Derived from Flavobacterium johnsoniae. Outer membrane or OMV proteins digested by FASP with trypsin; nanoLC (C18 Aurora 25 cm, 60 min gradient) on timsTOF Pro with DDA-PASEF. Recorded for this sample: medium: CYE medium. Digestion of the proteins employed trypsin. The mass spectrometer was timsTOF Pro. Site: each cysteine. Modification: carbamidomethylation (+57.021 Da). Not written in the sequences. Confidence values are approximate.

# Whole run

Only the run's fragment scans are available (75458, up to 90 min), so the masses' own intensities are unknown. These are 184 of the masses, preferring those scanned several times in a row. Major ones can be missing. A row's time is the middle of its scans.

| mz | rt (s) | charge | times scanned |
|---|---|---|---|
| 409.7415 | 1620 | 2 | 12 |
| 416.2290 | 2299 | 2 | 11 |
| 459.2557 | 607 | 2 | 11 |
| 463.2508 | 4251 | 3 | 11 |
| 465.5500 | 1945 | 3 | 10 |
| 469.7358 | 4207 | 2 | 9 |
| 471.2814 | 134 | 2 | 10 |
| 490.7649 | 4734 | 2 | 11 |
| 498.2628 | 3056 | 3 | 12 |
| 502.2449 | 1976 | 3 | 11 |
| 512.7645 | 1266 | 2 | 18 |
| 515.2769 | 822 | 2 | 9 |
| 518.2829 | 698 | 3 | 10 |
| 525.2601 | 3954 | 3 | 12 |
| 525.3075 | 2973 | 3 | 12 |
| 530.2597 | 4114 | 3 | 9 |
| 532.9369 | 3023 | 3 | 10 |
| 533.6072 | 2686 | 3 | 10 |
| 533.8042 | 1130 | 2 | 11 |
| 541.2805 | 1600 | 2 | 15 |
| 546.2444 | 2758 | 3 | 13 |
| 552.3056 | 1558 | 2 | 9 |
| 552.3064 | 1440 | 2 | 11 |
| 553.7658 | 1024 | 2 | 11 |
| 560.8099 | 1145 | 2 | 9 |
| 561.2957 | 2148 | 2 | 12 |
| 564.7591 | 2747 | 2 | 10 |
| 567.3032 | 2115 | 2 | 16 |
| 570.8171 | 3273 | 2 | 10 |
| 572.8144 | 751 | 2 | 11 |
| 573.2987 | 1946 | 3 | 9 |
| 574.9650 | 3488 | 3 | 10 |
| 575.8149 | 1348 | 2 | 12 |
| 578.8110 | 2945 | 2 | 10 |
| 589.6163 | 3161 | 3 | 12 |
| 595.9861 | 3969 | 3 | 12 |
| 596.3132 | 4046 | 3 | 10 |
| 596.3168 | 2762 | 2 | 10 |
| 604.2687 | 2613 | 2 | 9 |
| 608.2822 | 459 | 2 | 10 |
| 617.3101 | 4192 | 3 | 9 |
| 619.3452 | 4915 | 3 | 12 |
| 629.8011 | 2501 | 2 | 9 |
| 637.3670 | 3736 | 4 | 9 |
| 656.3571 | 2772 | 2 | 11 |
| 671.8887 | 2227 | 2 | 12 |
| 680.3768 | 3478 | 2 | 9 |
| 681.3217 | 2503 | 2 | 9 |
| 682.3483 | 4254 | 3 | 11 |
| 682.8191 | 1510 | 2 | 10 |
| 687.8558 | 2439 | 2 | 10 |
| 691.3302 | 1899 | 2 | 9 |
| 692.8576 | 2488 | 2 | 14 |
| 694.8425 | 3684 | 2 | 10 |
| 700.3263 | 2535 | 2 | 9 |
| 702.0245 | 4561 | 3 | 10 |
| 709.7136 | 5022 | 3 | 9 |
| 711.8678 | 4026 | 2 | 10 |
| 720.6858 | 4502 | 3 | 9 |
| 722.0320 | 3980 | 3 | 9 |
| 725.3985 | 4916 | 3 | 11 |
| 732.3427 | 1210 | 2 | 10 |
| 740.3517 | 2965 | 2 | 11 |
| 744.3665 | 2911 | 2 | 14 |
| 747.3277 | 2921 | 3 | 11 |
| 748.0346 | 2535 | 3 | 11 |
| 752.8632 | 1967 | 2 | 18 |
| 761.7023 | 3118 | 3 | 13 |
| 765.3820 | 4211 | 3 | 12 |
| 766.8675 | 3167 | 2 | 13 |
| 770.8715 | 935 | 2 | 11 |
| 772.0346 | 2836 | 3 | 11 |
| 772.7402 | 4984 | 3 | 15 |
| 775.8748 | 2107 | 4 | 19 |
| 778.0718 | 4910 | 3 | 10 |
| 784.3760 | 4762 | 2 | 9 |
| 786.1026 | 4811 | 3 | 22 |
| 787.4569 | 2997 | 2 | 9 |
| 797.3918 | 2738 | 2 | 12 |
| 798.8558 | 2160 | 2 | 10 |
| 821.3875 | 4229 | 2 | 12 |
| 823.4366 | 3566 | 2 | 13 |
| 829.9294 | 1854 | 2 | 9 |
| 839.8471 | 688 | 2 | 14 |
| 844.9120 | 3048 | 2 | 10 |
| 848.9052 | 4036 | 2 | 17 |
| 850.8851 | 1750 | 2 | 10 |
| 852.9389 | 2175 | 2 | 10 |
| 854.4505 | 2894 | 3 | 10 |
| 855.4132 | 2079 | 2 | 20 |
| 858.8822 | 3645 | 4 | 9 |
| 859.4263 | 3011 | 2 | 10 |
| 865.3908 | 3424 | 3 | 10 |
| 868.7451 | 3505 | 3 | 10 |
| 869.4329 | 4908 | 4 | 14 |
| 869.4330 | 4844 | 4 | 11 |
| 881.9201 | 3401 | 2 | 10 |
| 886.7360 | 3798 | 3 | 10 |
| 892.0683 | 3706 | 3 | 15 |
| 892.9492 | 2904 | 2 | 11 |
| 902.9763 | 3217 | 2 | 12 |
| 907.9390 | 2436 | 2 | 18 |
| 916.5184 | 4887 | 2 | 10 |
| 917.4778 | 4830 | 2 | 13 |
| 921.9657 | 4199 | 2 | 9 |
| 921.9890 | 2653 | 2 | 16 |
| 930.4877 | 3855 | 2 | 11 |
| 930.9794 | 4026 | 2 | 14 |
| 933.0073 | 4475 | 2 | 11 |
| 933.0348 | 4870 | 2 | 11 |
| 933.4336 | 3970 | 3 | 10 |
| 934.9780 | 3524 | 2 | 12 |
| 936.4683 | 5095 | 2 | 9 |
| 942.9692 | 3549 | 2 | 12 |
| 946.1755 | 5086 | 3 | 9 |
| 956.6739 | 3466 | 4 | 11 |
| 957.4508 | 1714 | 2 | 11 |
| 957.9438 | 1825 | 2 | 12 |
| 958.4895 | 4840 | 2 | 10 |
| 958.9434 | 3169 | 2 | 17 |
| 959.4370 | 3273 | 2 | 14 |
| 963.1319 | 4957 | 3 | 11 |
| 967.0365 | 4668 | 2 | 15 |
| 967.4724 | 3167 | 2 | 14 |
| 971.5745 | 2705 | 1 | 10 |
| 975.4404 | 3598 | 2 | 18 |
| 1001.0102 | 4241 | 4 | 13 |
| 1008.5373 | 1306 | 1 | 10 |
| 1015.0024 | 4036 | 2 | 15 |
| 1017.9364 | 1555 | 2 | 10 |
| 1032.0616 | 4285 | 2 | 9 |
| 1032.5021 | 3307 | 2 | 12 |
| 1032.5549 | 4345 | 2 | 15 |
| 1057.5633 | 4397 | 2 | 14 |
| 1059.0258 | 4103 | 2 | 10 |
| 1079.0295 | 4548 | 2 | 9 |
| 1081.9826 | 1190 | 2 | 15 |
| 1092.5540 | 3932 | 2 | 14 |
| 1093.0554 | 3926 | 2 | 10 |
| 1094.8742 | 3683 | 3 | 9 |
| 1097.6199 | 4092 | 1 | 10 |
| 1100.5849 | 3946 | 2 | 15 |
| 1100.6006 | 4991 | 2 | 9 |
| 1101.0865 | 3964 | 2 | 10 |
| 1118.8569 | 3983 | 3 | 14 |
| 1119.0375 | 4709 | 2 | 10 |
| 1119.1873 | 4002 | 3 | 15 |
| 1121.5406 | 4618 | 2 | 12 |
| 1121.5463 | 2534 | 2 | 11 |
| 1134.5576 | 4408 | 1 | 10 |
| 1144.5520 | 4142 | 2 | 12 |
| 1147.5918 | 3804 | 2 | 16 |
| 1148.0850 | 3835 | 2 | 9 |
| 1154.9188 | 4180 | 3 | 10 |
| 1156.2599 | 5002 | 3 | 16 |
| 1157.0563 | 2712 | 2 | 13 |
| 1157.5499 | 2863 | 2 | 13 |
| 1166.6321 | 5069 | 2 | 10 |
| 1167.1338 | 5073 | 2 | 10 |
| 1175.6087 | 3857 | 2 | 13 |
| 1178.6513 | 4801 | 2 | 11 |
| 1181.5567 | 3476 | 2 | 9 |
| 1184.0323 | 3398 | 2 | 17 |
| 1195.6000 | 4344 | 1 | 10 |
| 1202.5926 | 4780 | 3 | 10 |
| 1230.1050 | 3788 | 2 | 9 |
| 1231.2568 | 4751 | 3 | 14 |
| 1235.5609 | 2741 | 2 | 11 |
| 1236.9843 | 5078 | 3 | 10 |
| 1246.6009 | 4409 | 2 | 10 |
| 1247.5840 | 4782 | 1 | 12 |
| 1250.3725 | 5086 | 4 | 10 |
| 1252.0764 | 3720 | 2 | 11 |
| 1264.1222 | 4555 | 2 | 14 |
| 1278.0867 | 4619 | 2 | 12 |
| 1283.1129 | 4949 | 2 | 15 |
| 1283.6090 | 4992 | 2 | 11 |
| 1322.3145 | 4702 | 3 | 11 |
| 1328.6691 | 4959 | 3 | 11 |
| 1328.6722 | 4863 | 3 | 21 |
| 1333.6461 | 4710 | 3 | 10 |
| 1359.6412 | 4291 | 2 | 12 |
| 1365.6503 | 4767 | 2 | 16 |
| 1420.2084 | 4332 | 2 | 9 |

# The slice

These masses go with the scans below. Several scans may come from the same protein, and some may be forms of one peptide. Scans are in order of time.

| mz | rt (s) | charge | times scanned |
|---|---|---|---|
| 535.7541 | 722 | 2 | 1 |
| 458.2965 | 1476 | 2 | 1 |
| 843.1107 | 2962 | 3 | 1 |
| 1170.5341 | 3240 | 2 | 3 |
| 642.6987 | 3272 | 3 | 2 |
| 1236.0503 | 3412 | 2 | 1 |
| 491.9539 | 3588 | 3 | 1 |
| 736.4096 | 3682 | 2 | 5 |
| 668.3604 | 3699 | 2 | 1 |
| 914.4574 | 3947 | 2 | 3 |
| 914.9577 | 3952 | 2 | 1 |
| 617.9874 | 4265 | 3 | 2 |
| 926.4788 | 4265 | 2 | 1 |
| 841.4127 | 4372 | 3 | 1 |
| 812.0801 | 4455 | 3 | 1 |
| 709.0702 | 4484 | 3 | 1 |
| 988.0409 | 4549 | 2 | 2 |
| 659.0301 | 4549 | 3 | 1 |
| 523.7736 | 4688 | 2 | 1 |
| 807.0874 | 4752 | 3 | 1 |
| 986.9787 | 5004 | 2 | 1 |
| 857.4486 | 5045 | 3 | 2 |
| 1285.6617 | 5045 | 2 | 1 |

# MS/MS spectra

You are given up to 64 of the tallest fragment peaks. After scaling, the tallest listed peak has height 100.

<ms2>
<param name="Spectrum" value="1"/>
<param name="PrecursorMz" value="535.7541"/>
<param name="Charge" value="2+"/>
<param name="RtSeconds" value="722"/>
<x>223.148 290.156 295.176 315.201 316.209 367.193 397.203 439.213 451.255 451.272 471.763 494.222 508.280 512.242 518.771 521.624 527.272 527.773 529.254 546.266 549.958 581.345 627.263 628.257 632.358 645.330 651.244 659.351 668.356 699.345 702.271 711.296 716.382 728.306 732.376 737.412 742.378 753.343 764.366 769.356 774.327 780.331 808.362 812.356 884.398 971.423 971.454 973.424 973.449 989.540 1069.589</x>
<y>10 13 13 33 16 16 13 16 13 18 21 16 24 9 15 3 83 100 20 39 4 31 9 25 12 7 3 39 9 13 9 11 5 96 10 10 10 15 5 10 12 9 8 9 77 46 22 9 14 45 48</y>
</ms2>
Top candidate: VSGVTN[+0.9840]DYSK
Estimated probability: 98%
Source protein: Malate dehydrogenase (mdh, A5FHP3)
Annotated peaks: y3 = 397.203; y4-H2O = 494.222; y4 = 512.242; y5 = 627.263; y6-NH3 = 711.296; y6 = 728.306; y8 = 884.398; y9 = 971.423

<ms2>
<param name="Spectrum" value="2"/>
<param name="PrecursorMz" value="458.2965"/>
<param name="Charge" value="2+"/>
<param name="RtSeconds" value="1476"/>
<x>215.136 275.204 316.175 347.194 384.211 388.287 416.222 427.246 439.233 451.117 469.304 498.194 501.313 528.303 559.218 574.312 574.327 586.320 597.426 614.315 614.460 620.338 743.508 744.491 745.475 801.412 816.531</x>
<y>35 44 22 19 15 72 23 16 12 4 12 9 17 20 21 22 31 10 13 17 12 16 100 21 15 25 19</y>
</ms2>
Top candidate: TAELLLKK
Estimated probability: 55%
Could also be: none of these (45%)
Source protein: protein-tyrosine-phosphatase (SAMN05444388_102574, A0A1M5JK53), if the peptide is right
Annotated peaks: y2 = 275.204; y3 = 388.287; ELLL internal = 469.304; b5 = 528.303; y5-NH3 = 597.426; y5 = 614.460; y6 = 743.508

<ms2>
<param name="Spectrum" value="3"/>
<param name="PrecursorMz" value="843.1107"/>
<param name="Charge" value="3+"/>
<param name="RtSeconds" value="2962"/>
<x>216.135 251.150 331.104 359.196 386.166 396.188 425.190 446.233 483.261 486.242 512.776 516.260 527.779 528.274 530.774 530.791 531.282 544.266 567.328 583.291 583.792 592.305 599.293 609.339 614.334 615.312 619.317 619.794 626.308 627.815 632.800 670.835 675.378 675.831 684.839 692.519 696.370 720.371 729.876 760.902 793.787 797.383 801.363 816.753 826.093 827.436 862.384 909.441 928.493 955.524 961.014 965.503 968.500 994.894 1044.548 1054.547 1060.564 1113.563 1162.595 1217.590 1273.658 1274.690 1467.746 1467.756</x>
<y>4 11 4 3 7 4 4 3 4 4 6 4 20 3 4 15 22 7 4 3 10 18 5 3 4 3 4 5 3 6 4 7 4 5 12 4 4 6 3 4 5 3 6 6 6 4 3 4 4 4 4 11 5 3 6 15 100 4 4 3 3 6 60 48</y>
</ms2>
Top candidate: IHSSALSTSVAEANVPTTQTNIASK
Estimated probability: 90%
Source protein: Secretion protein HlyD family protein (Fjoh_1354, A5FK85)
Annotated peaks: y2-H2O = 216.135; b2 = 251.150; SSAL internal = 359.196; AEAN internal = 386.166; b10-H2O++ = 483.261; b11++ = 527.779; y10++ = 530.791; b12-H2O++ = 583.291; b12++ = 592.305; b6 = 609.339; b13++ = 627.815; b14-H2O++ = 675.831; b14++ = 684.839; b7 = 696.370; b10-H2O = 965.503; b11 = 1054.547; y10 = 1060.564; y12 = 1273.658; b15 = 1467.746

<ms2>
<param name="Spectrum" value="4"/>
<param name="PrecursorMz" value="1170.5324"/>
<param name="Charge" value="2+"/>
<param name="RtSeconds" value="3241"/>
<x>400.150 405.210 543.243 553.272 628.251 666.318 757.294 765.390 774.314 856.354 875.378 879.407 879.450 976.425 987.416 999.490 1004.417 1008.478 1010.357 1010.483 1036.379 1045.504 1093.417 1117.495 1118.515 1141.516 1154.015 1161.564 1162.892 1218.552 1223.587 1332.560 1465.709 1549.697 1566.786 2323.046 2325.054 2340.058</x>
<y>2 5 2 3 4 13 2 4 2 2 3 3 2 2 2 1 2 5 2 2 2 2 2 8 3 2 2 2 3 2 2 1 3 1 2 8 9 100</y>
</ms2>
Top candidate: DDINTSQTEITNENVNFETR
Estimated probability: 90%
Source protein: MoxR-like ATPase (SAMN05444388_10633, A0A1M7C4N3)
Annotated peaks: y3 = 405.210; b6-H2O = 628.251; y5 = 666.318; b7-NH3 = 757.294; y6 = 765.390; b8 = 875.378; a9 = 976.425; b9 = 1004.417; y8 = 1008.478; b10 = 1117.495; b11 = 1218.552; y10 = 1223.587; y12 = 1465.709; y13-NH3 = 1549.697; prec = 2340.058

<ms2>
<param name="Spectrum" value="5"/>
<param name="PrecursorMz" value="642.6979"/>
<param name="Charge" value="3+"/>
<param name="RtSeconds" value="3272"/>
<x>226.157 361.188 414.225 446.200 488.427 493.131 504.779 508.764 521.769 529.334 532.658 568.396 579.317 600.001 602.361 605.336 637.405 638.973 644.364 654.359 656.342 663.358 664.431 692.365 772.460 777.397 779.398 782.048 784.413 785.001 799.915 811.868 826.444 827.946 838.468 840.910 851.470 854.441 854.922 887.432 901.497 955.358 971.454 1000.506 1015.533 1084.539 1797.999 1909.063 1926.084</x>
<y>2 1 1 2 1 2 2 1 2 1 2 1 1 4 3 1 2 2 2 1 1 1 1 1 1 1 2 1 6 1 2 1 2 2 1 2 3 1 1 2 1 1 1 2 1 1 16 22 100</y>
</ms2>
Top candidate: KPGMTREELIGINAGIVK
Estimated probability: 90%
Source protein: Malate dehydrogenase (mdh, A5FHP3)
Annotated peaks: b2 = 226.157; b4 = 414.225; b9++ = 521.769; y17+++ = 600.001; b12-H2O++ = 654.359; b12++ = 663.358; b15++ = 784.413; y17 = 1797.999; prec = 1926.084

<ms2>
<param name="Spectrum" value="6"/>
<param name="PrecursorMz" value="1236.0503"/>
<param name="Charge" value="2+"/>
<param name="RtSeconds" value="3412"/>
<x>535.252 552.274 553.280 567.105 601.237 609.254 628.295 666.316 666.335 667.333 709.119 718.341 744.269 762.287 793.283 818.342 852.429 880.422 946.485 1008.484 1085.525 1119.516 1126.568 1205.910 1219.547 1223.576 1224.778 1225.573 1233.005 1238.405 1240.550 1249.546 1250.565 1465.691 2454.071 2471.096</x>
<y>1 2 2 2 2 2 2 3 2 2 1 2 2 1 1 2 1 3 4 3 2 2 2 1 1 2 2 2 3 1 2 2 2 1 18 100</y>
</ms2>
Compared with scan 4, this peptide measures about 131.04 Da heavier. The peaks in common include scan 4's y5, y8, y10 and y12.
Top candidate: MDDINTSQTEITNENVNFETR
Estimated probability: 90%
Source protein: MoxR-like ATPase (SAMN05444388_10633, A0A1M7C4N3)
Annotated peaks: y4-NH3 = 535.252; y4 = 552.274; y5 = 666.316; y8 = 1008.484; y10 = 1223.576; y12 = 1465.691; prec = 2471.096

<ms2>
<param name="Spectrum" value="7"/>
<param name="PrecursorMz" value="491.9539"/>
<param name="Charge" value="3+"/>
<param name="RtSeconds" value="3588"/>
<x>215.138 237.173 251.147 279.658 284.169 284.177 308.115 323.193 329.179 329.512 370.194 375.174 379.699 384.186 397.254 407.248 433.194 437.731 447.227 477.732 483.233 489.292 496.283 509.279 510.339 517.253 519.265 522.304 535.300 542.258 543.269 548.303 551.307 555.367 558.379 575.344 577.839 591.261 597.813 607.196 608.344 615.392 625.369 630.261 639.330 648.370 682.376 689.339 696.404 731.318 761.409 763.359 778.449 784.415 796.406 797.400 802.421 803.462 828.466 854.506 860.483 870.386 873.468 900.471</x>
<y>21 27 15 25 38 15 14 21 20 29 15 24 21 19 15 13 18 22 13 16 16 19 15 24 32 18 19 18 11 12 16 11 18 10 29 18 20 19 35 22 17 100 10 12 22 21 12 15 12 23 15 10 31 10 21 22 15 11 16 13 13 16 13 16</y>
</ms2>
Top candidate: KYIPLYADILHK
Estimated probability: 99%
Source protein: Putative membrane protein (SAMN05444388_11040, A0A1M5SLS7)
Annotated peaks: y2 = 284.169; y3 = 397.254; y4 = 510.339; y9++ = 535.300; y5-NH3 = 608.344; b5 = 615.392; y5 = 625.369; y6 = 696.404; b6-NH3 = 761.409; b6 = 778.449

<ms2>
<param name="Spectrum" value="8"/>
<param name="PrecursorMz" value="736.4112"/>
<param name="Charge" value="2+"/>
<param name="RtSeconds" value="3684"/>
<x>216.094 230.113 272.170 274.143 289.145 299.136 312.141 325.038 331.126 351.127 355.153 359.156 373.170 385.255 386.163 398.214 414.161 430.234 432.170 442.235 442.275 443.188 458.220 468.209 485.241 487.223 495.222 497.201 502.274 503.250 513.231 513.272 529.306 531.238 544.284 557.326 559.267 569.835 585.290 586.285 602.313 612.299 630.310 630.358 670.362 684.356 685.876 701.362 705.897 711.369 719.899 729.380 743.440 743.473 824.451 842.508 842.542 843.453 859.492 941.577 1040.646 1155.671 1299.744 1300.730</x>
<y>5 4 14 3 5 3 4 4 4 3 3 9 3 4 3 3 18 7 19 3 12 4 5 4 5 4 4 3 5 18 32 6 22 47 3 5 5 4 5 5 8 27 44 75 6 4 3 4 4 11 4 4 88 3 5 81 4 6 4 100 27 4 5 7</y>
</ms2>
Top candidate: TAGSDVVVITSGIPR
Estimated probability: 99%
Source protein: Malate dehydrogenase (mdh, A5FHP3)
Annotated peaks: b3 = 230.113; y2 = 272.170; b4-H2O = 299.136; AGSD internal = 331.126; GSDV internal = 359.156; y3 = 385.255; b5-H2O = 414.161; b5 = 432.170; y4 = 442.275; b6-H2O = 513.231; y5 = 529.306; b6 = 531.238; y11-NH3++ = 569.835; a7 = 602.313; b7-H2O = 612.299; b7 = 630.310; y6 = 630.358; y14++ = 685.876; b8-H2O = 711.369; b8 = 729.380; y7 = 743.440; b9-H2O = 824.451; y8 = 842.508; y9 = 941.577; y10 = 1040.646; y11 = 1155.671; y13 = 1299.744

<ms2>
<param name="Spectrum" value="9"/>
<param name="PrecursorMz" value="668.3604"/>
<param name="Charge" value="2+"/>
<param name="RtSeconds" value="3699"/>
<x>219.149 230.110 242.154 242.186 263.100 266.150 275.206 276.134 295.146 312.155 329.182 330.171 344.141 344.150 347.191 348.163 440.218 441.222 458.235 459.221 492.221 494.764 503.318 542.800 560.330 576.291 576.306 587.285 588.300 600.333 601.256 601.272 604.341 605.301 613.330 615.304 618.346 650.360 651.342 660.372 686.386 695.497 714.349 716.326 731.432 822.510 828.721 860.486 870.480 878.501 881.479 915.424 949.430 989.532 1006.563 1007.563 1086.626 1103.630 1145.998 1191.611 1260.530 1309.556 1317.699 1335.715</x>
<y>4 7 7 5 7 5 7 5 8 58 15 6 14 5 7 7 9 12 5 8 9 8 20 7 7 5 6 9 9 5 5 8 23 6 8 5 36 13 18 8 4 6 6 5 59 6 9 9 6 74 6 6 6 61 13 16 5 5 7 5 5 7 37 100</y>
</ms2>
Top candidate: ESLQFLDDLKK
Estimated probability: 99%
Source protein: TIGR02453 family protein (Fjoh_0215, A5FNG1)
Annotated peaks: LK internal = 242.186; y2 = 275.206; QF internal = 276.134; b3-H2O = 312.155; SLQ internal = 329.182; b3 = 330.171; b4-H2O = 440.218; y4 = 503.318; y9++ = 560.330; b5-H2O = 587.285; y5-H2O = 600.333; b5 = 605.301; y5 = 618.346; y6 = 731.432; y7-H2O = 860.486; y7 = 878.501; y8-NH3 = 989.532; y8 = 1006.563; y8 iso1 = 1007.563; prec = 1335.715

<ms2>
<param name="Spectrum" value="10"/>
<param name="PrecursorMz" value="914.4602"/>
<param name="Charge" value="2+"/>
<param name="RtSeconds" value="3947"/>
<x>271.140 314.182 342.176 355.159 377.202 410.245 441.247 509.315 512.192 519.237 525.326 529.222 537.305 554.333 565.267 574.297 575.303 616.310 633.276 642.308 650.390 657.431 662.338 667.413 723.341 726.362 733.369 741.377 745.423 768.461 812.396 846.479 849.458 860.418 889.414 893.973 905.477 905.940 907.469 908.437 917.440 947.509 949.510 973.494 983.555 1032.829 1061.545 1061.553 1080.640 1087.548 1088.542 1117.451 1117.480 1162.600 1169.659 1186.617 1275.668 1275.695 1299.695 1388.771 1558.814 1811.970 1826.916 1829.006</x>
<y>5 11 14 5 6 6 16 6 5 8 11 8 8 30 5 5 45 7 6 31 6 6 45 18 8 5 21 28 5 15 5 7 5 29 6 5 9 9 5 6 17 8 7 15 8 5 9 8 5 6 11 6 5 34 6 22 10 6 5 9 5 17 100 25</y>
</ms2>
Top candidate: NGVEEIVNINLNDQEK
Estimated probability: 99%
Source protein: Malate dehydrogenase (mdh, A5FHP3)
Annotated peaks: b3 = 271.140; b5-NH3 = 512.192; y4 = 519.237; b5 = 529.222; y5 = 633.276; b6 = 642.308; b7 = 741.377; y7 = 860.418; prec-NH3++ = 905.940; y8 = 973.494; y9 = 1087.548; y10 = 1186.617; y11 = 1299.695
Likely interfering peptide: GGQVVLLTNTLASPTTEK [z=2] - b4 = 342.176; y3 = 377.202; b5 = 441.247; b6 = 554.333; y5 = 575.303; y6 = 662.338; b7 = 667.413; y7 = 733.369; b8 = 768.461; y9 = 947.509; b10 = 983.555; y10 = 1061.545; y11 = 1162.600

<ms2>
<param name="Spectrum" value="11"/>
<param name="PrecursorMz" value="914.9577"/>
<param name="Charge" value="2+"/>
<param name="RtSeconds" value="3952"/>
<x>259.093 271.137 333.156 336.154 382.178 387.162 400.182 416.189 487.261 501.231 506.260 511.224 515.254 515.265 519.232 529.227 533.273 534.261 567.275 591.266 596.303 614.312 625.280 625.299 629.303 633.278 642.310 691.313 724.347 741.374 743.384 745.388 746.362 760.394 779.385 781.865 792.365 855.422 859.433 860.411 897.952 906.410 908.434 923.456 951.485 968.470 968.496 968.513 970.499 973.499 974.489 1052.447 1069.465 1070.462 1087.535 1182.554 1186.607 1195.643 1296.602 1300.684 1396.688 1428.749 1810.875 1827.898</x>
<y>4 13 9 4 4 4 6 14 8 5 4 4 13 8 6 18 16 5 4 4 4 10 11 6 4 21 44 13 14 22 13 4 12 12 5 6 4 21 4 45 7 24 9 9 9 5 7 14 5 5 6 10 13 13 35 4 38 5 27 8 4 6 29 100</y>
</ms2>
Top candidate: NGVEEIVNINLNDQEK via the M+1 peak
Estimated probability: 90%
Source protein: Malate dehydrogenase (mdh, A5FHP3)
Annotated peaks: EE internal = 259.093; b3 = 271.137; b4-H2O = 382.178; b4 = 400.182; y4-H2O = 501.231; b5-H2O = 511.224; y4 = 519.232; b5 = 529.227; a6 = 614.312; b6-NH3 = 625.280; y5 = 633.278; b6 = 642.310; b7-NH3 = 724.347; b7 = 741.374; y6 = 746.362; y13++ = 779.385; b8 = 855.422; y7 = 860.411; b9-NH3 = 951.485; b9 = 968.513; y8 = 973.499; y9 = 1087.535; y10 = 1186.607; b11 = 1195.643; y12 = 1428.749; prec = 1827.898

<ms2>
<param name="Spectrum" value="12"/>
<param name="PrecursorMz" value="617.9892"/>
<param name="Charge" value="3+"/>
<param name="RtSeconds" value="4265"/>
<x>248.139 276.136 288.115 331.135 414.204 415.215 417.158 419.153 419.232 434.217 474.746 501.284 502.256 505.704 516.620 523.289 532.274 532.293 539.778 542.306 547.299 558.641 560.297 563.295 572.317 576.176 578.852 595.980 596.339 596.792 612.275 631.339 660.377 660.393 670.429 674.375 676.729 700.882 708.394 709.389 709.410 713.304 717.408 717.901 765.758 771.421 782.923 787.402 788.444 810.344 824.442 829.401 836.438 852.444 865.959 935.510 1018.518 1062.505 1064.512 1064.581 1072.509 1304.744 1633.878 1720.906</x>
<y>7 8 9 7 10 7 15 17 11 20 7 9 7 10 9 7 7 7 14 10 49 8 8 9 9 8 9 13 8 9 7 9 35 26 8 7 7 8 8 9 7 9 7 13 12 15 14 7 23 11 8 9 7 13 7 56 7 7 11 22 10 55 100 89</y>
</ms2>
Top candidate: MSAEELKQFQILQMR
Estimated probability: 99%
Source protein: DUF4294 domain-containing protein (SAMN05444388_1212, A0A1M5VXC2)
Annotated peaks: QF-CO internal = 248.139; QF internal = 276.136; b4 = 419.153; y3 = 434.217; y8++ = 532.293; y4 = 547.299; y9++ = 596.339; b10++ = 596.792; y5 = 660.393; y11-H2O++ = 708.394; y11++ = 717.408; y6-NH3 = 771.421; y6 = 788.444; y14-NH3++ = 852.444; y7 = 935.510; b9 = 1064.512; y10 = 1304.744; y13 = 1633.878; y14 = 1720.906

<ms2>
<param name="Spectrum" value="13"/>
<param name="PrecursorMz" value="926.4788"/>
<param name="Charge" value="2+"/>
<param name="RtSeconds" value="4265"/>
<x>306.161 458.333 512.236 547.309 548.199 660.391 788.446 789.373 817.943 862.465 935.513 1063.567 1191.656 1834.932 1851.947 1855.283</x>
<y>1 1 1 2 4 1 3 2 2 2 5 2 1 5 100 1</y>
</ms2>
Same neutral mass as scan 12, at another charge and at about the same time. Recurring here: that scan's y4, y5, y6 and y7.
Top candidate: MSAEELKQFQILQMR
Estimated probability: 99%
Source protein: DUF4294 domain-containing protein (SAMN05444388_1212, A0A1M5VXC2)
Annotated peaks: y2 = 306.161; y4 = 547.309; b5 = 548.199; y5 = 660.391; y6 = 788.446; b7 = 789.373; y7 = 935.513; y8 = 1063.567; y9 = 1191.656; prec = 1851.947

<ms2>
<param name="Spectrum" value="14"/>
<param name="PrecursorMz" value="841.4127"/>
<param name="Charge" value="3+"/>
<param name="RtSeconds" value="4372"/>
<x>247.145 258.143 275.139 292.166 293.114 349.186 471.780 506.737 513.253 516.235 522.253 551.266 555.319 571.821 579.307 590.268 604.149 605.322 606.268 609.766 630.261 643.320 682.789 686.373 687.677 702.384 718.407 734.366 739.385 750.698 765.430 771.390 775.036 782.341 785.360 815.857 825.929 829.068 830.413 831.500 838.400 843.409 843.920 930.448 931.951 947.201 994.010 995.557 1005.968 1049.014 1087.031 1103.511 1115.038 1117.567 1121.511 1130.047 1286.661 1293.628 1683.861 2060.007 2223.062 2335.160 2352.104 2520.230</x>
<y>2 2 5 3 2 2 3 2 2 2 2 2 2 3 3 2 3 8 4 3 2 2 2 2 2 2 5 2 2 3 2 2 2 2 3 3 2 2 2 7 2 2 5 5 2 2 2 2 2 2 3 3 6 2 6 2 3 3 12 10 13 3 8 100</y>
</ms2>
Top candidate: GLEYSISHYEDSFYILTNKDK
Estimated probability: 90%
Source protein: Proline-specific endopeptidase (Fjoh_2556, A5FGU1)
Annotated peaks: b10++ = 590.268; y5 = 605.322; y6 = 718.407; y7 = 831.500; y15++ = 930.448; y18-NH3++ = 1103.511; y17 = 2060.007; y18 = 2223.062; y19 = 2352.104

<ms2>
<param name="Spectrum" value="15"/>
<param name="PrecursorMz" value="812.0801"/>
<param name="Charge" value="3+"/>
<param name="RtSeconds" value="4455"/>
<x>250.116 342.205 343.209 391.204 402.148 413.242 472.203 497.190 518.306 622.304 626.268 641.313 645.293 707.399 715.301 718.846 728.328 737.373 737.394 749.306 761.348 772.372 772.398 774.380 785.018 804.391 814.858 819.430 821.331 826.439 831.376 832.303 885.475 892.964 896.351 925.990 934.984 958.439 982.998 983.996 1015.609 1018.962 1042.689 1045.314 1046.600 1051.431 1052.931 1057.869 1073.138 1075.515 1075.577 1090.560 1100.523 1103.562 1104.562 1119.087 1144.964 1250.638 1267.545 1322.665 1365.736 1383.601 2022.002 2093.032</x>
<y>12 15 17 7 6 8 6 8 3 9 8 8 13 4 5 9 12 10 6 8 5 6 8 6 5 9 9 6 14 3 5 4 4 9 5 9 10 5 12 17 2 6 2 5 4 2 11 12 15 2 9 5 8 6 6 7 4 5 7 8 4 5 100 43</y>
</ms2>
Top candidate: DLLAGDYVDIHSHLLPGIDDGAK
Estimated probability: 90%
Source protein: protein-tyrosine-phosphatase (SAMN05444388_102574, A0A1M5JK53)
Annotated peaks: b3 = 342.205; b4 = 413.242; b12-H2O++ = 641.313; b13++ = 718.846; y8 = 772.372; y9 = 885.475; y18++ = 982.998; b10 = 1075.515; y21++ = 1103.562; y19 = 2022.002; y20 = 2093.032

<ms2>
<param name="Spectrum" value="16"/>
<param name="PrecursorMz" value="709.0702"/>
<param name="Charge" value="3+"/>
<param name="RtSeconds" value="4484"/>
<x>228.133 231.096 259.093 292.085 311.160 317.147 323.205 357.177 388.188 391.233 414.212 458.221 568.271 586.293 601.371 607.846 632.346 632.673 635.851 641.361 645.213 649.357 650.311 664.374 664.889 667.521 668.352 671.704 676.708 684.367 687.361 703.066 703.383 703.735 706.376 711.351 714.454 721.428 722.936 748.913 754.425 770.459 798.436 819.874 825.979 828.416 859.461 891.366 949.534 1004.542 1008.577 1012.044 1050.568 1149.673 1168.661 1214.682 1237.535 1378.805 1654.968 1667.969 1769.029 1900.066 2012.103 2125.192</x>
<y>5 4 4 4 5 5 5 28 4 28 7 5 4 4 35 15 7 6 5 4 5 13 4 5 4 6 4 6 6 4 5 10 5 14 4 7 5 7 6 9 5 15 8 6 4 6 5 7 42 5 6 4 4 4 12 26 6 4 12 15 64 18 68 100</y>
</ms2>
Top candidate: LNETQVLLKEENIPIPFK
Estimated probability: 99%
Source protein: protein-tyrosine-phosphatase (SAMN05444388_102574, A0A1M5JK53)
Annotated peaks: b2 = 228.133; ET internal = 231.096; EE internal = 259.093; b3 = 357.177; y3 = 391.233; b4 = 458.221; b5-H2O = 568.271; y5 = 601.371; y10++ = 607.846; b11++ = 649.357; y11++ = 664.374; prec-H2O+++ = 703.066; prec-NH3+++ = 703.383; b12++ = 706.376; y6 = 714.454; y13++ = 770.459; b7 = 798.436; y14-NH3++ = 825.979; b15-NH3++ = 859.461; y16++ = 949.534; b10 = 1168.661; y10 = 1214.682; y14 = 1667.969; y15 = 1769.029; y17 = 2012.103; prec = 2125.192

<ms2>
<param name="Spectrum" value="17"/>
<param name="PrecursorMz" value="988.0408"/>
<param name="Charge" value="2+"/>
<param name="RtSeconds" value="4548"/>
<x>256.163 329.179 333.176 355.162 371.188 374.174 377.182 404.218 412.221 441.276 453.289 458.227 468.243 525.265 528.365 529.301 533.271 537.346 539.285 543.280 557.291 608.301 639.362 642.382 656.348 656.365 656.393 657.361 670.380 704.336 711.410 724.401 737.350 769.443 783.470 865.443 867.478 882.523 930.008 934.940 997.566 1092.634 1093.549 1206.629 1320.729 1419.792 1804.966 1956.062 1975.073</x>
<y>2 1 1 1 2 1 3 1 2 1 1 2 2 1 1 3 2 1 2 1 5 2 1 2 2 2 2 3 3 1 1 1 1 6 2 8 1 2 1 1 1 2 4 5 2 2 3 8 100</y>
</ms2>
Top candidate: GIASEVVLLDIKEGFAEGK
Estimated probability: 99%
Source protein: Malate dehydrogenase (mdh, A5FHP3)
Annotated peaks: b4 = 329.179; y3 = 333.176; y4 = 404.218; b5 = 458.227; y5-H2O = 533.271; b6-H2O = 539.285; b6 = 557.291; y6 = 608.301; b7 = 656.365; y7 = 737.350; b8 = 769.443; y8 = 865.443; y16++ = 867.478; b9 = 882.523; b10 = 997.566; b11-H2O = 1092.634; y10 = 1093.549; y11 = 1206.629; y17 = 1804.966; prec = 1975.073

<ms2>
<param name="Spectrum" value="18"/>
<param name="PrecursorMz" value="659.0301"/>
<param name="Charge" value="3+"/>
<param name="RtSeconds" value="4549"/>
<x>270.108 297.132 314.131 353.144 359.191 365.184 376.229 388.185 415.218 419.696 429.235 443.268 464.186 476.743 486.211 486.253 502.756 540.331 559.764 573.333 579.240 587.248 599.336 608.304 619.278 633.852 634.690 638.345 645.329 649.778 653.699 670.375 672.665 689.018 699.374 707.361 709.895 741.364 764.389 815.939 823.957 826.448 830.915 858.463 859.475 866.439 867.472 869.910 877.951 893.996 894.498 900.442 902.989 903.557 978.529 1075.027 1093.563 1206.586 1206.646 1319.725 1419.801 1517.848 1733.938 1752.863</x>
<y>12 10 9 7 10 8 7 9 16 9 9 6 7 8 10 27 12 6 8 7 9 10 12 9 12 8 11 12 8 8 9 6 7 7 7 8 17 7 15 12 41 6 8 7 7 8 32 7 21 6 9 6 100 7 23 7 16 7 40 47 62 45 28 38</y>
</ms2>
Same neutral mass as scan 17, at another charge and at about the same time. The peaks in common include scan 17's y6, y10, y11 and y16++.
Top candidate: GIASEVVLLDIKEGFAEGK
Estimated probability: 99%
Source protein: Malate dehydrogenase (mdh, A5FHP3)
Annotated peaks: SEVV internal = 415.218; y6 = 608.304; b7-H2O = 638.345; y13++ = 709.895; y15++ = 823.957; y16-H2O++ = 858.463; y16++ = 867.472; y17-H2O++ = 893.996; y17-H2O++ iso1 = 894.498; y17++ = 902.989; y9 = 978.529; y10 = 1093.563; y11 = 1206.646; y12 = 1319.725; y14 = 1517.848; y16 = 1733.938

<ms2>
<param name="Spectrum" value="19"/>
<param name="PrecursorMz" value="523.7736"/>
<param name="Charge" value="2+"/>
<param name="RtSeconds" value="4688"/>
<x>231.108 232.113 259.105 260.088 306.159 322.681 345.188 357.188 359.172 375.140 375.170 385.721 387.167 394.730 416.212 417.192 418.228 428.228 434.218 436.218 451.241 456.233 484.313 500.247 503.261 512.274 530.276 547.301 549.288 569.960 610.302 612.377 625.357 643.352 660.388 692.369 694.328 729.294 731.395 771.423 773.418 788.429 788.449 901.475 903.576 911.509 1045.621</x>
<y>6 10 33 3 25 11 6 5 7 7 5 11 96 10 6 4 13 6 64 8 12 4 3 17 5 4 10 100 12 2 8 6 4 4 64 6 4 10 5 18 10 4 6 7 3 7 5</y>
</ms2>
Against scan 13, the neutral mass is about 805.41 Da lighter. The peaks in common include that scan's y2, y4, y5 and y6.
Top candidate: [-17.0265]-QFQILQMR
Estimated probability: 99%
Source protein: DUF4294 domain-containing protein (SAMN05444388_1212, A0A1M5VXC2)
Annotated peaks: a2 = 231.108; b2 = 259.105; y2 = 306.159; a3 = 359.172; b3 = 387.167; y6++ = 394.730; y3-NH3 = 417.192; y3 = 434.218; b4 = 500.247; y4-NH3 = 530.276; y4 = 547.301; y5-NH3 = 643.352; y5 = 660.388; y6-NH3 = 771.423; y6 = 788.449

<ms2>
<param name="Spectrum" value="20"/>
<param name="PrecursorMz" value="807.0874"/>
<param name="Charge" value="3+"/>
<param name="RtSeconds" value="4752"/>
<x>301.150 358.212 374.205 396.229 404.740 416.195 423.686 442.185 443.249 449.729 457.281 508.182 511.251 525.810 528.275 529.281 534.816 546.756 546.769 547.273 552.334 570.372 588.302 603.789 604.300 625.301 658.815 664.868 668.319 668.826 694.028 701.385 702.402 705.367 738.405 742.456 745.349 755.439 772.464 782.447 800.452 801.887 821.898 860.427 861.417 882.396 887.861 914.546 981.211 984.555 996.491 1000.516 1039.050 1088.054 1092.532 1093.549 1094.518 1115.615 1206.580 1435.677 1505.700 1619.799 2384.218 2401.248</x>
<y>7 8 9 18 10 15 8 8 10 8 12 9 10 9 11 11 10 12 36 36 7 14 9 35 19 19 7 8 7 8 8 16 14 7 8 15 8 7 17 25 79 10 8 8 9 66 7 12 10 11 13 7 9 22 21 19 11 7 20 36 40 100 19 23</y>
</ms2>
Top candidate: LETPFLVIATQNPIEQEGTYR
Estimated probability: 90%
Source protein: MoxR-like ATPase (SAMN05444388_10633, A0A1M7C4N3)
Annotated peaks: ATQ internal = 301.150; PFL internal = 358.212; PFLV internal = 457.281; y9++ = 546.769; y9++ iso1 = 547.273; b5 = 588.302; y10++ = 603.789; y5 = 625.301; y11-H2O++ = 658.815; b6 = 701.385; y13-NH3++ = 745.349; a7 = 772.464; b7-H2O = 782.447; b7 = 800.452; y14-NH3++ = 801.887; y7 = 882.396; y9 = 1092.532; y10 = 1206.580; y12 = 1435.677; y14 = 1619.799

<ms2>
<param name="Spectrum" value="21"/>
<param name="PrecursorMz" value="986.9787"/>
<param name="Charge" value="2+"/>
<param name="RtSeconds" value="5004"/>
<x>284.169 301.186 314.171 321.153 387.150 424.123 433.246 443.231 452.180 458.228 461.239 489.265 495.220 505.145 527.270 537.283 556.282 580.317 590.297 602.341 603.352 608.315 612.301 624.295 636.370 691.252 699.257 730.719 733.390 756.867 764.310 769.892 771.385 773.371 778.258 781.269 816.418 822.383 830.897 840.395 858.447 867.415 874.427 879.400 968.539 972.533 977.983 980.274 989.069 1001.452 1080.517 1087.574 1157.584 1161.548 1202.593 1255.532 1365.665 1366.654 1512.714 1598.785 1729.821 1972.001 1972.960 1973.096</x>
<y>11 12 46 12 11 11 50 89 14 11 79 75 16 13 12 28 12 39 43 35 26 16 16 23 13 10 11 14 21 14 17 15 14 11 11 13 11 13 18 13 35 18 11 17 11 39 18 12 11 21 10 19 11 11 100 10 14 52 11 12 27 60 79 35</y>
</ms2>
Top candidate: EIAFFYDDLQEILNDK
Estimated probability: 99%
Source protein: TIGR02453 family protein (Fjoh_0215, A5FNG1)
Annotated peaks: b3 = 314.171; a4 = 433.246; b4-H2O = 443.231; b4 = 461.239; y4 = 489.265; a5 = 580.317; b5-H2O = 590.297; y5 = 602.341; b5 = 608.315; y12++ = 756.867; b6 = 771.385; y8 = 972.533; prec-H2O++ = 977.983; y9 = 1087.574; y10 = 1202.593; y11 = 1365.665; y12 = 1512.714; prec = 1972.960

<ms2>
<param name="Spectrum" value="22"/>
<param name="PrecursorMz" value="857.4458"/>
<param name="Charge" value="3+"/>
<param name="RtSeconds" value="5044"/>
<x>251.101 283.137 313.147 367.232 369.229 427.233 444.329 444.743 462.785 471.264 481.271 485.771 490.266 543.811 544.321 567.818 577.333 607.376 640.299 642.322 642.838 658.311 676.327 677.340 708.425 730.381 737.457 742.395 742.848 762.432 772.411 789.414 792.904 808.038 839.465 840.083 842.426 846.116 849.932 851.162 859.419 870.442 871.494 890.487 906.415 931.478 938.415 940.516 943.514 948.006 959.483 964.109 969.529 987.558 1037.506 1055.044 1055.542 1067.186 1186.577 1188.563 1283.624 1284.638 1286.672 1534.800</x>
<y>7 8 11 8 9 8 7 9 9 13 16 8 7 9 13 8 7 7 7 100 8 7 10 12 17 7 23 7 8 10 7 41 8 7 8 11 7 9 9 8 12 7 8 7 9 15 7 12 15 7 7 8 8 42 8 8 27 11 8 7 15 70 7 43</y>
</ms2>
Top candidate: YSPNTIIVVVSNPMDTMTYLALK
Estimated probability: 99%
Source protein: Malate dehydrogenase (mdh, A5FHP3)
Annotated peaks: b2 = 251.101; PNT internal = 313.147; y5 = 607.376; y11++ = 642.322; b6-H2O = 658.311; b6 = 676.327; y6 = 708.425; y13++ = 742.848; b7 = 789.414; y7 = 839.465; y8 = 940.516; y17++ = 948.006; b9-H2O = 969.529; b9 = 987.558; y9 = 1055.542; y10 = 1186.577; y11 = 1283.624

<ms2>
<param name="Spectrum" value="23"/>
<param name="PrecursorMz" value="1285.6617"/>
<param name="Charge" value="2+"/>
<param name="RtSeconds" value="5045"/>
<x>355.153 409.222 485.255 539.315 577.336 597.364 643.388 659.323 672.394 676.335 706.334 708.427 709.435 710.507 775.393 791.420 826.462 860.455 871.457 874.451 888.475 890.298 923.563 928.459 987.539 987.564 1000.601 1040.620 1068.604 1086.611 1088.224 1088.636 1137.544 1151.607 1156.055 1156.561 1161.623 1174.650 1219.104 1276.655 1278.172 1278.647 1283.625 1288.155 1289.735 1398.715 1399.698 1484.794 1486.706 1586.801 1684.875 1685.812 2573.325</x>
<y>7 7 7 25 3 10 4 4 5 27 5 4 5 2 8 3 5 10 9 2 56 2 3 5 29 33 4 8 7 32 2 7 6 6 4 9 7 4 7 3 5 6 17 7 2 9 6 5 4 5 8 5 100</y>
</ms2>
Same neutral mass as scan 22, at another charge and at about the same time. Shared peaks include that scan's b6, b9, y6 and y11.
Top candidate: YSPNTIIVVVSNPMDTMTYLALK
Estimated probability: 90%
Source protein: Malate dehydrogenase (mdh, A5FHP3)
Annotated peaks: PNTII internal = 539.315; b6 = 676.335; y6 = 708.427; b8-NH3 = 871.457; b8 = 888.475; b9 = 987.539; b10-H2O = 1068.604; b10 = 1086.611; y21-H2O++ = 1151.607; prec-H2O++ = 1276.655; y11 = 1283.625

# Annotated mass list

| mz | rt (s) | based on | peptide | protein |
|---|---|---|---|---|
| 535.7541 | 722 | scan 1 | VSGVTN[+0.9840]DYSK | mdh |
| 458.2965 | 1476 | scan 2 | TAELLLKK (uncertain) | protein-tyrosine-phosphatase (A0A1M5JK53), if the peptide is right |
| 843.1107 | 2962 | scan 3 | IHSSALSTSVAEANVPTTQTNIASK | Secretion protein HlyD family protein (A5FK85) |
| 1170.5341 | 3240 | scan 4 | DDINTSQTEITNENVNFETR | MoxR-like ATPase (A0A1M7C4N3) |
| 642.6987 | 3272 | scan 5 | KPGMTREELIGINAGIVK | mdh |
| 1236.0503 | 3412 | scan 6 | MDDINTSQTEITNENVNFETR | MoxR-like ATPase (A0A1M7C4N3) |
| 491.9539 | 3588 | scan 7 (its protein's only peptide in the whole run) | KYIPLYADILHK | Putative membrane protein (A0A1M5SLS7) (rests on one peptide) |
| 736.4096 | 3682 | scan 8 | TAGSDVVVITSGIPR | mdh |
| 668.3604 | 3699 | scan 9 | ESLQFLDDLKK | TIGR02453 family protein (A5FNG1) |
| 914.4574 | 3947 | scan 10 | NGVEEIVNINLNDQEK | mdh |
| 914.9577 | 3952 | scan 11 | NGVEEIVNINLNDQEK via the M+1 peak | mdh |
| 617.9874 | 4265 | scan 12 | MSAEELKQFQILQMR | DUF4294 domain-containing protein (A0A1M5VXC2) |
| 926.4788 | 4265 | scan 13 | MSAEELKQFQILQMR | DUF4294 domain-containing protein (A0A1M5VXC2) |
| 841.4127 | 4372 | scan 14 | GLEYSISHYEDSFYILTNKDK | Proline-specific endopeptidase (A5FGU1) |
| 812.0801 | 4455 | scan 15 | DLLAGDYVDIHSHLLPGIDDGAK | protein-tyrosine-phosphatase (A0A1M5JK53) |
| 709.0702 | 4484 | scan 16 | LNETQVLLKEENIPIPFK | protein-tyrosine-phosphatase (A0A1M5JK53) |
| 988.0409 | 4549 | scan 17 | GIASEVVLLDIKEGFAEGK | mdh |
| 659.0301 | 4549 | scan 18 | GIASEVVLLDIKEGFAEGK | mdh |
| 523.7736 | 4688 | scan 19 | [-17.0265]-QFQILQMR | DUF4294 domain-containing protein (A0A1M5VXC2) |
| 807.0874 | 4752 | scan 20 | LETPFLVIATQNPIEQEGTYR | MoxR-like ATPase (A0A1M7C4N3) |
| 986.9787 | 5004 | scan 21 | EIAFFYDDLQEILNDK | TIGR02453 family protein (A5FNG1) |
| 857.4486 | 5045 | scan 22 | YSPNTIIVVVSNPMDTMTYLALK | mdh |
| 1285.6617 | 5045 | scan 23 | YSPNTIIVVVSNPMDTMTYLALK | mdh |

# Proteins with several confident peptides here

- Scans 1, 5, 8, 10, 11, 17, 18, 22 and 23: 6 peptides of Malate dehydrogenase (mdh, A5FHP3). These scans cover residues 23-41, 58-100, 109-131 and 274-289 of its 311 residues.
- Scans 4, 6 and 20: 3 peptides of MoxR-like ATPase (SAMN05444388_10633, A0A1M7C4N3). These scans cover residues 1-21 and 160-180 of its 337 residues.
- Scans 9 and 21: 2 peptides of TIGR02453 family protein (Fjoh_0215, A5FNG1). These scans cover residues 5-15 and 128-143 of its 225 residues.
- Scans 12, 13 and 19: 2 peptides of DUF4294 domain-containing protein (SAMN05444388_1212, A0A1M5VXC2). These scans cover residues 57-71 of its 227 residues.
- Scans 15 and 16: 2 peptides of protein-tyrosine-phosphatase (SAMN05444388_102574, A0A1M5JK53). These scans cover residues 13-35 and 77-94 of its 245 residues. Scan 2 may belong here too.